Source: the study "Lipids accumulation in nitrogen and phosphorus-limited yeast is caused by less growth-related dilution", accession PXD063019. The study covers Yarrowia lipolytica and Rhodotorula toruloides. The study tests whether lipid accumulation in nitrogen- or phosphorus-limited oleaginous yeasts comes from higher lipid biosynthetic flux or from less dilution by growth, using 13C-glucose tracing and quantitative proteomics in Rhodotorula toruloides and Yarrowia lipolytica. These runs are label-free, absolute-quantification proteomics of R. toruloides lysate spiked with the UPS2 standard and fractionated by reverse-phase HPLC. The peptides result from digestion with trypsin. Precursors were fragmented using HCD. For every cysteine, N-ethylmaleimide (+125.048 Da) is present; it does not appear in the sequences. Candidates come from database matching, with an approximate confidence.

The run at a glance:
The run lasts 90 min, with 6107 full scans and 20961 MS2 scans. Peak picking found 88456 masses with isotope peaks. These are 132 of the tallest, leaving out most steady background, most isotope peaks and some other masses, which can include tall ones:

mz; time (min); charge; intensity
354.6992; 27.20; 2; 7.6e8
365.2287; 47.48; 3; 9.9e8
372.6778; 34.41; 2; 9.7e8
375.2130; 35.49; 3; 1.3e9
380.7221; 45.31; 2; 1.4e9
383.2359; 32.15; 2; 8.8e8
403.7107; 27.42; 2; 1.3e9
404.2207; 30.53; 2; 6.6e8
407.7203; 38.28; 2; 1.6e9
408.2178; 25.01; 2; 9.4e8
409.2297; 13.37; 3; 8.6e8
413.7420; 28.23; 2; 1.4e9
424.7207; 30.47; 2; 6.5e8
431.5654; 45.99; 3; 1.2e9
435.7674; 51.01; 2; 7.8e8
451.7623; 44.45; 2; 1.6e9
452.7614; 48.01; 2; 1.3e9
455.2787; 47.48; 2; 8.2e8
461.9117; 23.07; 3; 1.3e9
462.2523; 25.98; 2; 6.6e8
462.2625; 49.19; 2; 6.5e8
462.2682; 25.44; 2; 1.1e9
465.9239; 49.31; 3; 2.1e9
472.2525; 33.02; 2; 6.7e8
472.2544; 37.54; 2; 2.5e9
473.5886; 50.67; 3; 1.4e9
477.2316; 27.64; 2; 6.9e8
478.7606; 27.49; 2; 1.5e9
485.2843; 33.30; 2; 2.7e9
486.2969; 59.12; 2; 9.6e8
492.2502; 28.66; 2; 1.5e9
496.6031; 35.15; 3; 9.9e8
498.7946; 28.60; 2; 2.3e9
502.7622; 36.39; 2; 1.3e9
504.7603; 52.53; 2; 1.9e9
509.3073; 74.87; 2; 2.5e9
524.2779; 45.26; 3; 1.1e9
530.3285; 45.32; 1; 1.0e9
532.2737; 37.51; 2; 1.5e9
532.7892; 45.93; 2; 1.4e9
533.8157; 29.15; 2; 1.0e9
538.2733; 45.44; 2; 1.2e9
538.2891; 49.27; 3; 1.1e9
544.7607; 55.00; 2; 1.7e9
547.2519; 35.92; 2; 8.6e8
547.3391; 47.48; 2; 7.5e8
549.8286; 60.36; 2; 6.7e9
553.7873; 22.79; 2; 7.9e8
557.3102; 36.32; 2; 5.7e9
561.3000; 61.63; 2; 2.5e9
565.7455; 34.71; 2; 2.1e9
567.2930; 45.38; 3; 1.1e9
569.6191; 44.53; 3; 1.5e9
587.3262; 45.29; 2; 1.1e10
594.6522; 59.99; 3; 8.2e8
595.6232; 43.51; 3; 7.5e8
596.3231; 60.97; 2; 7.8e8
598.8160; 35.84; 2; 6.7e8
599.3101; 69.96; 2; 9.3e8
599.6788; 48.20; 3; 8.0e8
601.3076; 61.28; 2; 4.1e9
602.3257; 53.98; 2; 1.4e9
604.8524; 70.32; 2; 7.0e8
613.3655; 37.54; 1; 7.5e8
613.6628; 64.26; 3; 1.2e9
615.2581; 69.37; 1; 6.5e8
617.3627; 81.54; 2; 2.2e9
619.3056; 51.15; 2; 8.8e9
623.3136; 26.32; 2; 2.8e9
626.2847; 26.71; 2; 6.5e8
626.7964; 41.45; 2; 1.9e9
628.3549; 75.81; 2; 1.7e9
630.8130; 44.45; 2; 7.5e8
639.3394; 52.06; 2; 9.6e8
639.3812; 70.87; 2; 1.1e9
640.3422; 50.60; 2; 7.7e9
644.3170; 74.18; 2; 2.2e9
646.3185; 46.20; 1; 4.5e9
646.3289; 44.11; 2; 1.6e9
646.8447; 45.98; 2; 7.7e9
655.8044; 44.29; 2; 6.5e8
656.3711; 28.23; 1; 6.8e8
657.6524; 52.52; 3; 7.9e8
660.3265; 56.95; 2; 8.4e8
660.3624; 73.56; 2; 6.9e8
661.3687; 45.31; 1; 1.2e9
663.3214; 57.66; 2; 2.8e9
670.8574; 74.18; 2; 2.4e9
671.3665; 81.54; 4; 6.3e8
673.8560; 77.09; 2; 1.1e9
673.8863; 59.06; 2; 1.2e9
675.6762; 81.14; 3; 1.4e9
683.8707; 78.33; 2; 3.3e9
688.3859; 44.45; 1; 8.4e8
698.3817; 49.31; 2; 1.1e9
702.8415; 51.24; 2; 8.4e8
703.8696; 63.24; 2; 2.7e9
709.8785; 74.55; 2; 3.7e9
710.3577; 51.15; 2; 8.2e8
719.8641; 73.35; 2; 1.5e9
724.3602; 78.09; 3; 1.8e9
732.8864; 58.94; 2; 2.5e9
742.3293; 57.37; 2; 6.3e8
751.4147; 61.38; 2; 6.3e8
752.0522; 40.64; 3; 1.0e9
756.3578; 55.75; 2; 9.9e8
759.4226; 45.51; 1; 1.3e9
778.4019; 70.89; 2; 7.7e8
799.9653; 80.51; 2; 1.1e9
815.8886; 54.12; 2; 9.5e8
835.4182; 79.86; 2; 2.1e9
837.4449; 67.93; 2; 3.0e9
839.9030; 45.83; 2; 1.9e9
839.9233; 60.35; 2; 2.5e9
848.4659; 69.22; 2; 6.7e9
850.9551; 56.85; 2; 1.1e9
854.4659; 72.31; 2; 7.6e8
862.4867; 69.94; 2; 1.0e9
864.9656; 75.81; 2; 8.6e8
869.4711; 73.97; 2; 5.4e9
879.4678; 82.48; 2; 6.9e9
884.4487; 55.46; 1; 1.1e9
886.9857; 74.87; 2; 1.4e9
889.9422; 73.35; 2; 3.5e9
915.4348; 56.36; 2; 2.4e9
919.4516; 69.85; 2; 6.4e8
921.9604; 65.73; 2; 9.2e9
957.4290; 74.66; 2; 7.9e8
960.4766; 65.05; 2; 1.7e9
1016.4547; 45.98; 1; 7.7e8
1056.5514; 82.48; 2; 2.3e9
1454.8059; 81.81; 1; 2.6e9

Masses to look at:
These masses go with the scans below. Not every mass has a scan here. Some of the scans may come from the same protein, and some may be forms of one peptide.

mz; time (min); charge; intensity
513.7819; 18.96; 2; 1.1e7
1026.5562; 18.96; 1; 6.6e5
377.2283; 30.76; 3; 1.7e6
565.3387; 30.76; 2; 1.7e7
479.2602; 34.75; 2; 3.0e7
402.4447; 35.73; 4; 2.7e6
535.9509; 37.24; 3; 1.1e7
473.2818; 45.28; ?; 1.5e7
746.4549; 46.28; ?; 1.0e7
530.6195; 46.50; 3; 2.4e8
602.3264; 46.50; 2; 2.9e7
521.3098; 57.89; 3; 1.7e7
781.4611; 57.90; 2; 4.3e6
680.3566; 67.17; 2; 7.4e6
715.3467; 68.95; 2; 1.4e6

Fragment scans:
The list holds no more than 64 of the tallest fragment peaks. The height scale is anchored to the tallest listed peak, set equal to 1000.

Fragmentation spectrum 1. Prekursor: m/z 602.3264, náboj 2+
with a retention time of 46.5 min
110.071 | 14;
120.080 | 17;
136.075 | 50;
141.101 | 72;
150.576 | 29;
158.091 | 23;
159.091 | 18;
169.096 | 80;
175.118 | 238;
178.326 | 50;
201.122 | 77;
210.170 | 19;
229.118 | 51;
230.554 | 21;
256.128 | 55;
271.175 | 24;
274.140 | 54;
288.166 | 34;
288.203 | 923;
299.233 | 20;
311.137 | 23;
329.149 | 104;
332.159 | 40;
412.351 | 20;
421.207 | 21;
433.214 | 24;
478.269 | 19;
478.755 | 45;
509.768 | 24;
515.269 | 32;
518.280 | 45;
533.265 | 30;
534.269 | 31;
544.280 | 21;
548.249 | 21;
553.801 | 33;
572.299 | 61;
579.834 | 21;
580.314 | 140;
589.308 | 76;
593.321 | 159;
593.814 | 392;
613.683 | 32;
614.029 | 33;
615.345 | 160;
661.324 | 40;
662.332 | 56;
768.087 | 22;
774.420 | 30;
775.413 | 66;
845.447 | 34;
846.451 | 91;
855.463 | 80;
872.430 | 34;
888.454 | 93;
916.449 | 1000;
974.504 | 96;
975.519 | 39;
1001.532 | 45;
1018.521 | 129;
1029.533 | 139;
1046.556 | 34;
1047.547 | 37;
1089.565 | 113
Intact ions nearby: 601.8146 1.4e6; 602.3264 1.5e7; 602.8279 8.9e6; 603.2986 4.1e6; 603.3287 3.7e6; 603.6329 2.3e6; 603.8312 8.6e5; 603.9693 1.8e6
Assignments: 175.118 -> y(1)+, 288.203 -> y(2)+, 615.345 -> y(5)+, 518.280 -> y(8)++, 553.801 -> y(9)++, 169.096 -> b(2)+, 332.159 -> b(3)+, 589.308 -> b(5)+, 916.449 -> b(8)+, 1029.533 -> b(9)+, 515.269 -> b(9)++, 158.091 -> y(1)-NH3+, 271.175 -> y(2)-NH3+, 855.463 -> y(7)-NH3+, 1018.521 -> y(8)-NH3+, 509.768 -> y(8)-NH3++, 1089.565 -> y(9)-NH3+, 141.101 -> a(2)+, 888.454 -> a(8)+, 1001.532 -> a(9)+, 593.321 -> prec-H2O++, 593.814 -> prec-NH3++, 136.075 -> Y immonium
Hits:
#1 PAYTRPTEIR: confident

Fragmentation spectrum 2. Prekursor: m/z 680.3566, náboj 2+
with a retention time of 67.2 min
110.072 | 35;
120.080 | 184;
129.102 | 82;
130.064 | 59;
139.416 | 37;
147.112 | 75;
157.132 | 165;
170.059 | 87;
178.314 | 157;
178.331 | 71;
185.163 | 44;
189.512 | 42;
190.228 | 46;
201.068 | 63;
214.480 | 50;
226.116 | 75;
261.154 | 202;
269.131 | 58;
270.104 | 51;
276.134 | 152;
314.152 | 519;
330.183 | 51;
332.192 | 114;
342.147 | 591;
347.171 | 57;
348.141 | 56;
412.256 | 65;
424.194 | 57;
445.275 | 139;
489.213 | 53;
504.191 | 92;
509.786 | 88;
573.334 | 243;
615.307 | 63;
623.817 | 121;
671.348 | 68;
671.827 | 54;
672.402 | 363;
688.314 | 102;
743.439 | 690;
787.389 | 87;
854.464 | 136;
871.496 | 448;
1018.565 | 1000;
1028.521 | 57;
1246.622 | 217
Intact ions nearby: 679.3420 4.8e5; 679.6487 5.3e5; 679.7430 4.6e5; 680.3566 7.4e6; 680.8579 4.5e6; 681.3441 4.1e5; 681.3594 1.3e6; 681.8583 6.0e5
Assignments: 147.112 -> y(1)+, 261.154 -> y(2)+, 332.192 -> y(3)+, 445.275 -> y(4)+, 573.334 -> y(5)+, 672.402 -> y(6)+, 743.439 -> y(7)+, 871.496 -> y(8)+, 1018.565 -> y(9)+, 509.786 -> y(9)++, 1246.622 -> y(10)+, 623.817 -> y(10)++, 342.147 -> b(2)+, 489.213 -> b(3)+, 688.314 -> b(5)+, 1028.521 -> b(8)+, 129.102 -> y(1)-H2O+, 854.464 -> y(8)-NH3+, 314.152 -> a(2)+, 671.348 -> prec-H2O++, 276.134 -> internal FQ, 347.171 -> internal FQA, 412.256 -> internal AVQL, 504.191 -> internal CFQ, 120.080 -> F immonium
Hits:
#1 LCFQAVQLANK: confident

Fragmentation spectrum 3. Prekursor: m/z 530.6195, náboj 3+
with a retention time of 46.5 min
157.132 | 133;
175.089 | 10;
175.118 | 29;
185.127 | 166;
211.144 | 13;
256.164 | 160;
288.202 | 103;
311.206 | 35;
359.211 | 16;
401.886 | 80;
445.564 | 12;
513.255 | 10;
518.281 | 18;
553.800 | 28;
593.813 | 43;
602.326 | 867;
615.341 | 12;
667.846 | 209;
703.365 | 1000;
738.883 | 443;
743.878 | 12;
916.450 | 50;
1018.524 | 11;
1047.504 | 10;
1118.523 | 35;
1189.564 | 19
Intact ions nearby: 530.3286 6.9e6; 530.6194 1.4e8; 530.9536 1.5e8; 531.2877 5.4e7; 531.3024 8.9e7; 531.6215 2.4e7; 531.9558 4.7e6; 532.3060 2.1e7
Compared with scan 1, the neutral mass is about 386.20 Da heavier. The two peak together, so the shorter may have broken off the longer in the ion source. Shared peaks include that scan's y(1)+, y(2)+, y(5)+, y(8)++ and y(9)++.
Assignments: 175.118 -> y(1)+, 288.202 -> y(2)+, 615.341 -> y(5)+, 518.281 -> y(8)++, 553.800 -> y(9)++, 602.326 -> y(10)++, 667.846 -> y(11)++, 445.564 -> y(11)+++, 703.365 -> y(12)++, 738.883 -> y(13)++, 185.127 -> b(2)+, 256.164 -> b(3)+, 1018.524 -> y(8)-NH3+, 593.813 -> y(10)-NH3++, 157.132 -> a(2)+
Hits:
#1 LAAMPAYTRPTEIR: confident

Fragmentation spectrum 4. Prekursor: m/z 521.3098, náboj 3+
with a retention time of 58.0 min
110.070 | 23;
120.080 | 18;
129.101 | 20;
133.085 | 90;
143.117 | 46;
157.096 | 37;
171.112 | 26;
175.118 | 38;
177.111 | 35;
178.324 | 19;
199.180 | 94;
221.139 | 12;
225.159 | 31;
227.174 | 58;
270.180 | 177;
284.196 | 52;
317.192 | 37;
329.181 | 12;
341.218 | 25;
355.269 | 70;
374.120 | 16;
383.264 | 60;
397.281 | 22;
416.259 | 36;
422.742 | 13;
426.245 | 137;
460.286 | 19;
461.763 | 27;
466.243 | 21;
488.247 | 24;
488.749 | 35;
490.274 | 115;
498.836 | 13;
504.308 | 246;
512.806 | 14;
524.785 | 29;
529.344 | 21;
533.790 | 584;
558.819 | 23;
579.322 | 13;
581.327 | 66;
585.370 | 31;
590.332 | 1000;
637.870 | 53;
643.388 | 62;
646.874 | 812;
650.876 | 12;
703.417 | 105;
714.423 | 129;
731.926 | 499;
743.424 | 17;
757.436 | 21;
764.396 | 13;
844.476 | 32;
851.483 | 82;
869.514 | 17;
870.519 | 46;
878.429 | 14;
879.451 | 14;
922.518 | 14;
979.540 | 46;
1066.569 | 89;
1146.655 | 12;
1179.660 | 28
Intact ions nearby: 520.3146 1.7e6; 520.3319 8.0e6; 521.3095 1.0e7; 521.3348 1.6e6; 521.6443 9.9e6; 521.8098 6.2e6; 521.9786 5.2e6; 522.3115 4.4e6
Assignments: 175.118 -> y(1)+, 317.192 -> y(3)+, 416.259 -> y(4)+, 529.344 -> y(5)+, 643.388 -> y(6)+, 714.423 -> y(7)+, 851.483 -> y(8)+, 426.245 -> y(8)++, 922.518 -> y(9)+, 461.763 -> y(9)++, 979.540 -> y(10)+, 490.274 -> y(10)++, 1066.569 -> y(11)+, 533.790 -> y(11)++, 1179.660 -> y(12)+, 590.332 -> y(12)++, 646.874 -> y(13)++, 703.417 -> y(14)++, 731.926 -> y(15)++, 157.096 -> b(2)+, 270.180 -> b(3)+, 383.264 -> b(4)+, 1146.655 -> b(12)+, 524.785 -> y(11)-H2O++, 581.327 -> y(12)-H2O++, 637.870 -> y(13)-H2O++, 129.101 -> a(2)+, 355.269 -> a(4)+, 143.117 -> internal GI-CO, 171.112 -> internal GI, 199.180 -> internal II-CO, 227.174 -> internal II, 284.196 -> internal GII, 329.181 -> internal LSGA, 397.281 -> internal GIIL, 110.070 -> H immonium
Hits:
#1 VGIILSGAHANLVAAR: confident

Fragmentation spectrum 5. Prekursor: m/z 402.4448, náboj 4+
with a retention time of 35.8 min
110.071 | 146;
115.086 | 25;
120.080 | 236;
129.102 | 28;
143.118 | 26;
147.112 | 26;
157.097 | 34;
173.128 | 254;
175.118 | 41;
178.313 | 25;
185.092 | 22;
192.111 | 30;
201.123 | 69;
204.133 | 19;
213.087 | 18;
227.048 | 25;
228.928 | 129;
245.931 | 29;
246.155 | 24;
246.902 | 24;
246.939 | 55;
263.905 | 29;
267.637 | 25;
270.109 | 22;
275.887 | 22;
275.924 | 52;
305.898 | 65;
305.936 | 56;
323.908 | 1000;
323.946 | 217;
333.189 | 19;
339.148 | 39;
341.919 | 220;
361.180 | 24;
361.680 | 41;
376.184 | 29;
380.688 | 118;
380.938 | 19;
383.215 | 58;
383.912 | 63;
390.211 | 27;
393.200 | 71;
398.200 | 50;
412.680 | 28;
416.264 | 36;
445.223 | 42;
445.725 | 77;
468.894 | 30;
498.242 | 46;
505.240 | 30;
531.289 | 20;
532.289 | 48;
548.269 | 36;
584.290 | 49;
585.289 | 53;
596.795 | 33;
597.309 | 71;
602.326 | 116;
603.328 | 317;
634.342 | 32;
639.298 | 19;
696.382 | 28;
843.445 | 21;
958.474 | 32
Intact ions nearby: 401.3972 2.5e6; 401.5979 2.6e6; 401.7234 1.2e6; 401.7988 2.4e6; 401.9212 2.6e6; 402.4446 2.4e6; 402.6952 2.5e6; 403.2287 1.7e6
Assignments: 175.118 -> y(1)+, 246.155 -> y(2)+, 383.215 -> y(3)+, 192.111 -> y(3)++, 498.242 -> y(4)+, 597.309 -> y(5)+, 696.382 -> y(6)+, 843.445 -> y(7)+, 958.474 -> y(8)+, 548.269 -> y(9)++, 596.795 -> y(10)++, 398.200 -> y(10)+++, 380.688 -> y(13)++++, 185.092 -> b(2)+, 157.097 -> a(2)+, 110.071 -> H immonium, 120.080 -> F immonium, 380.938 -> y(13)++++ iso1
Hits:
#1 SPETPHDFVVDHAR: confident

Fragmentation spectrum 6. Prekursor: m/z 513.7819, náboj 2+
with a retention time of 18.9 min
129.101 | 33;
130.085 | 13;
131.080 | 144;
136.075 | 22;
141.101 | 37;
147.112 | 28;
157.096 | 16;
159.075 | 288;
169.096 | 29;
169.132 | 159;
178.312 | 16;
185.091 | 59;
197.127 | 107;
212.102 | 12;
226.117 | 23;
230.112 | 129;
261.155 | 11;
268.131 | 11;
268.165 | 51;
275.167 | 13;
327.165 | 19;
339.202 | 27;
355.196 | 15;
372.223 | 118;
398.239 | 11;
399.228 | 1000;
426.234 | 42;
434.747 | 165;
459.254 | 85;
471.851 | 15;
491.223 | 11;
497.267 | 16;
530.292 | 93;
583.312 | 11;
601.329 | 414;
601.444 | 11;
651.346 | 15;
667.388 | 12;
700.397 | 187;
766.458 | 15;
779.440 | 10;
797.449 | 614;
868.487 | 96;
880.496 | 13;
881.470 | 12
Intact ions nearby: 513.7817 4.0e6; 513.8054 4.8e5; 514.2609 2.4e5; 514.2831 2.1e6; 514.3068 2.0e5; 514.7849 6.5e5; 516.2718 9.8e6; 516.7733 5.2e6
Assignments: 147.112 -> y(1)+, 275.167 -> y(2)+, 372.223 -> y(3)+, 459.254 -> y(4)+, 530.292 -> y(5)+, 601.329 -> y(6)+, 700.397 -> y(7)+, 797.449 -> y(8)+, 399.228 -> y(8)++, 868.487 -> y(9)+, 434.747 -> y(9)++, 159.075 -> b(2)+, 230.112 -> b(3)+, 327.165 -> b(4)+, 426.234 -> b(5)+, 497.267 -> b(6)+, 129.101 -> y(1)-H2O+, 130.085 -> y(1)-NH3+, 355.196 -> y(3)-NH3+, 583.312 -> y(6)-H2O+, 779.440 -> y(8)-H2O+, 212.102 -> b(3)-H2O+, 131.080 -> a(2)+, 398.239 -> a(5)+, 141.101 -> internal AP-CO, 157.096 -> internal SP-CO, 169.096 -> internal AP, 169.132 -> internal PV-CO, 185.091 -> internal SP, 197.127 -> internal PV, 226.117 -> internal PQ, 268.165 -> internal APV, 339.202 -> internal AAPV
Hits:
#1 SAAPVAASPQK: confident

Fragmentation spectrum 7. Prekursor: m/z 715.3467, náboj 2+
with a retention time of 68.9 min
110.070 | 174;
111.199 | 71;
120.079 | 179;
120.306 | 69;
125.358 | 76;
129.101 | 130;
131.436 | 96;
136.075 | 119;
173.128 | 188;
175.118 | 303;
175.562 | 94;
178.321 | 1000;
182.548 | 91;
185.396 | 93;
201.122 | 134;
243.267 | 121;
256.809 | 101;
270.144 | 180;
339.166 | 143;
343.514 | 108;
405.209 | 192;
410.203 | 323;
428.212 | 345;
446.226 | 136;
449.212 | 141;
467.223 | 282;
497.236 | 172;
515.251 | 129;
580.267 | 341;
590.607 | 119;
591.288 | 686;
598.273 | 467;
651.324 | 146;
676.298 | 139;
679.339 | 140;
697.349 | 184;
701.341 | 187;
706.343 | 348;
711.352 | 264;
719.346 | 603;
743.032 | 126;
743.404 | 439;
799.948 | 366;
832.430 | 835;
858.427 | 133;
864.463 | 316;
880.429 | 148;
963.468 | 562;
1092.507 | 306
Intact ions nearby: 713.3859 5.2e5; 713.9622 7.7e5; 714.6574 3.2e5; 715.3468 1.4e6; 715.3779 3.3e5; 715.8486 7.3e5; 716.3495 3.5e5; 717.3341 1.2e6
Assignments: 175.118 -> y(1)+, 405.209 -> y(3)+, 591.288 -> y(4)+, 719.346 -> y(5)+, 832.430 -> y(6)+, 963.468 -> y(7)+, 1092.507 -> y(8)+, 467.223 -> b(4)+, 598.273 -> b(5)+, 711.352 -> b(6)+, 701.341 -> y(5)-H2O+, 449.212 -> b(4)-H2O+, 706.343 -> prec-H2O++, 110.070 -> H immonium
Hits:
#1 AH(ox)LEMLQWTER: likely

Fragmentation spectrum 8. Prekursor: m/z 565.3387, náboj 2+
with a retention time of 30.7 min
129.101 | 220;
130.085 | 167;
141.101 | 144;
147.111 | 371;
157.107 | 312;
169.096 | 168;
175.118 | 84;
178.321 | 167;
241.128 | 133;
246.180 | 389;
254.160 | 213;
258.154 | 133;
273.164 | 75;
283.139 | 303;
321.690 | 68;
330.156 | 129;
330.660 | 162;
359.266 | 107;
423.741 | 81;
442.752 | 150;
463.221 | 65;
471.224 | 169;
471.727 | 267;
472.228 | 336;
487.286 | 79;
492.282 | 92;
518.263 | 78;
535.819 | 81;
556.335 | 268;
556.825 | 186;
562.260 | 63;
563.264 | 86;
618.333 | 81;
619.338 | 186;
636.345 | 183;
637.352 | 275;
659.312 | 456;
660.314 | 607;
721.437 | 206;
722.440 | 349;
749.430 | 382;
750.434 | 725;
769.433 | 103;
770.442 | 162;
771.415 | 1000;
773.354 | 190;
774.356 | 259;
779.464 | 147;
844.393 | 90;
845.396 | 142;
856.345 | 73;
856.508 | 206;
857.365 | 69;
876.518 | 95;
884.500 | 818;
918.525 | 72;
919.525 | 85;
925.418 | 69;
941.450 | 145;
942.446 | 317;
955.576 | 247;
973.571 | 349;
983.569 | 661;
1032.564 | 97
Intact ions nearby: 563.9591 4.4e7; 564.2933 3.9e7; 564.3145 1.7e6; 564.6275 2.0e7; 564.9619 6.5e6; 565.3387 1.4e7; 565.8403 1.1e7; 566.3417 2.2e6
Assignments: 147.111 -> y(1)+, 246.180 -> y(2)+, 359.266 -> y(3)+, 779.464 -> y(7)+, 876.518 -> y(8)+, 973.571 -> y(9)+, 487.286 -> y(9)++, 254.160 -> b(2)+, 273.164 -> b(5)++, 321.690 -> b(6)++, 771.415 -> b(7)+, 884.500 -> b(8)+, 442.752 -> b(8)++, 983.569 -> b(9)+, 492.282 -> b(9)++, 129.101 -> y(1)-H2O+, 130.085 -> y(1)-NH3+, 856.508 -> a(8)+, 955.576 -> a(9)+, 556.335 -> prec-H2O++, 556.825 -> prec-NH3++, 518.263 -> internal PPPPE
Hits:
#1 RPPPPPEIVK: confident

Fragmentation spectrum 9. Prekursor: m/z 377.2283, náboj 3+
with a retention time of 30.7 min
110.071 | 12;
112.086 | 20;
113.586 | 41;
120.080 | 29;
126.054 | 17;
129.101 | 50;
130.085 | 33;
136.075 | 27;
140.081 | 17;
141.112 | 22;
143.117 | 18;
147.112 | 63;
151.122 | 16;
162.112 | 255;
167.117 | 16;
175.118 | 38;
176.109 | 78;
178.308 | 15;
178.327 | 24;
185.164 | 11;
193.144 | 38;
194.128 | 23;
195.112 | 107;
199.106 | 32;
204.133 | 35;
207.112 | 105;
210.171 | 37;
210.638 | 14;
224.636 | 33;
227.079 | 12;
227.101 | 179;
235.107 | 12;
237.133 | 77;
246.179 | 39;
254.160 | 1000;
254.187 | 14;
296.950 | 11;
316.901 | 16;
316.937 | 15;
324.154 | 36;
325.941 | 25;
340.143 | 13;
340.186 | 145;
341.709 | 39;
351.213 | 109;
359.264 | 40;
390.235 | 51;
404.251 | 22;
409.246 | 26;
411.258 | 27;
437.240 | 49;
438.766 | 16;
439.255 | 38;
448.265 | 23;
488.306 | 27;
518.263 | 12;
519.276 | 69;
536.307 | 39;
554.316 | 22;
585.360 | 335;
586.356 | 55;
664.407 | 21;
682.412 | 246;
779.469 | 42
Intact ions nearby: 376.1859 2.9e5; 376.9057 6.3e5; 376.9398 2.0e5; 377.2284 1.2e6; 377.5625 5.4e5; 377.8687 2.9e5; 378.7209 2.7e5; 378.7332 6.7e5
The same neutral mass as scan 8, at another charge and at about the same time. The peaks in common include scan 8's b(2)+, y(1)+, y(2)+, y(3)+ and y(7)+.
Assignments: 147.112 -> y(1)+, 246.179 -> y(2)+, 359.264 -> y(3)+, 488.306 -> y(4)+, 585.360 -> y(5)+, 682.412 -> y(6)+, 341.709 -> y(6)++, 779.469 -> y(7)+, 390.235 -> y(7)++, 438.766 -> y(8)++, 254.160 -> b(2)+, 351.213 -> b(3)+, 176.109 -> b(3)++, 448.265 -> b(4)+, 224.636 -> b(4)++, 129.101 -> y(1)-H2O+, 130.085 -> y(1)-NH3+, 664.407 -> y(6)-H2O+, 237.133 -> b(2)-NH3+, 167.117 -> internal PP-CO, 195.112 -> internal PP, 199.106 -> internal PE-CO, 227.101 -> internal PE, 324.154 -> internal PPE, 340.186 -> internal PEI, 437.240 -> internal PPEI, 439.255 -> internal PEIV, 518.263 -> internal PPPPE, 536.307 -> internal PPEIV, 112.086 -> R-NH3 immonium
Hits:
#1 RPPPPPEIVK: confident

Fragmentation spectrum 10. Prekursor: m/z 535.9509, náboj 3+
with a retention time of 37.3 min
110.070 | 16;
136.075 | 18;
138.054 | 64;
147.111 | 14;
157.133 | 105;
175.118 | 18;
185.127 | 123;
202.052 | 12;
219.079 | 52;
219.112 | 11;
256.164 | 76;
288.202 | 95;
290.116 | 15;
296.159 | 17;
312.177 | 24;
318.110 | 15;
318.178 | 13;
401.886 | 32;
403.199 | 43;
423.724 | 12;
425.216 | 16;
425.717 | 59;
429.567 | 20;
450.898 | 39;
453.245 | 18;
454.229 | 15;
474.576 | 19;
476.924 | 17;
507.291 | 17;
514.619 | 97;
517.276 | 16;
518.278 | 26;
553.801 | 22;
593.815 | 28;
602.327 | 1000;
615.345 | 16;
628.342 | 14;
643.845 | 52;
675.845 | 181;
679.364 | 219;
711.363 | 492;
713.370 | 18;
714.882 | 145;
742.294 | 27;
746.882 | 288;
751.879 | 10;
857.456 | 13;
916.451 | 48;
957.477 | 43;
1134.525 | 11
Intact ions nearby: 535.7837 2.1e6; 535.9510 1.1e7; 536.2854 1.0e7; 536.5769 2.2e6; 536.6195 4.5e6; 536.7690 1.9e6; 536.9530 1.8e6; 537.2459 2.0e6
Against scan 3, the neutral mass is about 15.99 Da heavier. The peaks in common include that scan's b(2)+, b(3)+, y(1)+, y(2)+, y(5)+, y(8)++, y(9)++ and y(10)++. Shifted by that mass, divided by the ion's charge: scan 3's y(11)++ to 675.845, y(11)+++ to 450.898, y(12)++ to 711.363, y(13)++ to 746.882.
Assignments: 175.118 -> y(1)+, 288.202 -> y(2)+, 615.345 -> y(5)+, 518.278 -> y(8)++, 553.801 -> y(9)++, 602.327 -> y(10)++, 675.845 -> y(11)++, 450.898 -> y(11)+++, 711.363 -> y(12)++, 474.576 -> y(12)+++, 746.882 -> y(13)++, 185.127 -> b(2)+, 256.164 -> b(3)+, 403.199 -> b(4)+, 593.815 -> y(10)-NH3++, 643.845 -> y(11)-CH4SO++, 679.364 -> y(12)-CH4SO++, 714.882 -> y(13)-CH4SO++, 507.291 -> b(6)-CH4SO+, 157.133 -> a(2)+, 514.619 -> prec-CH4SO+++, 219.079 -> internal AM(ox), 290.116 -> internal AAM(ox), 136.075 -> Y immonium
Hits:
#1 LAAM(ox)PAYTRPTEIR: confident

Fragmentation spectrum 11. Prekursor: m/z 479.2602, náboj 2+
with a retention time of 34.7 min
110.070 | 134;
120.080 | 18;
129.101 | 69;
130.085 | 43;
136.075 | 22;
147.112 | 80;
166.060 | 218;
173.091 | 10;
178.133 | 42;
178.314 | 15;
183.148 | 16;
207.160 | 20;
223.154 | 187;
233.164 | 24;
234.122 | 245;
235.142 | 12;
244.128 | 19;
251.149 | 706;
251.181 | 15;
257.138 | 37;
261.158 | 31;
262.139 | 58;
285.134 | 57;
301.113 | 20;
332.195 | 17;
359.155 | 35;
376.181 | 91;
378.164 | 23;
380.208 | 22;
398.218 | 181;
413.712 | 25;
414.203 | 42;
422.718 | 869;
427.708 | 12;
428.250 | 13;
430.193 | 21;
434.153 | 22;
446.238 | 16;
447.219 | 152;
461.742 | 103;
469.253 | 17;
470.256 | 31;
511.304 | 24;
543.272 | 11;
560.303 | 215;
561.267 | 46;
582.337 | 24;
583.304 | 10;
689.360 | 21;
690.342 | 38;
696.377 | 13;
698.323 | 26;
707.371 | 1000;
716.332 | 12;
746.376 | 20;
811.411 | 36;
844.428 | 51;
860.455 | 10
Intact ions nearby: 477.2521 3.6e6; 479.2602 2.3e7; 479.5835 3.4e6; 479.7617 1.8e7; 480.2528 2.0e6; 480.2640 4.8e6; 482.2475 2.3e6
Assignments: 147.112 -> y(1)+, 262.139 -> y(2)+, 376.181 -> y(3)+, 447.219 -> y(4)+, 560.303 -> y(5)+, 707.371 -> y(6)+, 844.428 -> y(7)+, 422.718 -> y(7)++, 251.149 -> b(2)+, 398.218 -> b(3)+, 511.304 -> b(4)+, 582.337 -> b(5)+, 696.377 -> b(6)+, 811.411 -> b(7)+, 129.101 -> y(1)-H2O+, 130.085 -> y(1)-NH3+, 244.128 -> y(2)-H2O+, 359.155 -> y(3)-NH3+, 430.193 -> y(4)-NH3+, 543.272 -> y(5)-NH3+, 689.360 -> y(6)-H2O+, 690.342 -> y(6)-NH3+, 413.712 -> y(7)-H2O++, 414.203 -> y(7)-NH3++, 380.208 -> b(3)-H2O+, 223.154 -> a(2)+, 470.256 -> prec-H2O++, 233.164 -> internal FL-CO, 257.138 -> internal HF-CO, 261.158 -> internal FL, 285.134 -> internal HF, 301.113 -> internal AND, 332.195 -> internal FLA, 446.238 -> internal FLAN, 469.253 -> internal HFLA, 110.070 -> H immonium, 120.080 -> F immonium
Hits:
#1 LHFLANDK: confident

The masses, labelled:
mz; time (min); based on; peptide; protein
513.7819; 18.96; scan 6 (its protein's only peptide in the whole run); SAAPVAASPQK; Pre-mRNA polyadenylation factor Fip1 domain-containing protein (A0A511KAB3) (rests on one peptide)
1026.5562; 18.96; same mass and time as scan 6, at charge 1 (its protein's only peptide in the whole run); SAAPVAASPQK; Pre-mRNA polyadenylation factor Fip1 domain-containing protein (A0A511KAB3) (rests on one peptide)
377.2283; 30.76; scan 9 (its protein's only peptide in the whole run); RPPPPPEIVK; DnaJ family protein (A0A511KRG8) (rests on one peptide)
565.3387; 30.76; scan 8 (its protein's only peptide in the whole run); RPPPPPEIVK; DnaJ family protein (A0A511KRG8) (rests on one peptide)
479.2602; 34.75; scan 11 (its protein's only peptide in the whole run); LHFLANDK; Glycosyltransferase family 90 protein (A0A511K9S3) (rests on one peptide)
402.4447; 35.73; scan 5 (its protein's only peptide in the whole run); SPETPHDFVVDHAR; separase (A0A2T0AFF9) (rests on one peptide)
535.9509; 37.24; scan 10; LAAM(ox)PAYTRPTEIR; RHTO0S19e00980g1_1 (A0A061BH03)
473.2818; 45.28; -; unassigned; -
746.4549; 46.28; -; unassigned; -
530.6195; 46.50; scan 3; LAAMPAYTRPTEIR; RHTO0S19e00980g1_1 (A0A061BH03)
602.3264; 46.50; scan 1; PAYTRPTEIR; RHTO0S19e00980g1_1 (A0A061BH03)
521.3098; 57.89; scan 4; VGIILSGAHANLVAAR; Uncharacterized protein (A0A0K3CD47)
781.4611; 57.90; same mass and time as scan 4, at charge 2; VGIILSGAHANLVAAR; Uncharacterized protein (A0A0K3CD47)
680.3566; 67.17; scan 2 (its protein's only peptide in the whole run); LCFQAVQLANK; TPR domain containing protein (A0A2T0AFT7) (rests on one peptide)
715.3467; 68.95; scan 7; AH(ox)LEMLQWTER (uncertain); Uncharacterized protein (A0A0K3CD47), if the peptide is right

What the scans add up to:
- Scans 1, 3 and 10: 2 peptides of RHTO0S19e00980g1_1 (RHTO0S_19e00980g, A0A061BH03). These scans cover residues 53-66 of its 108 residues.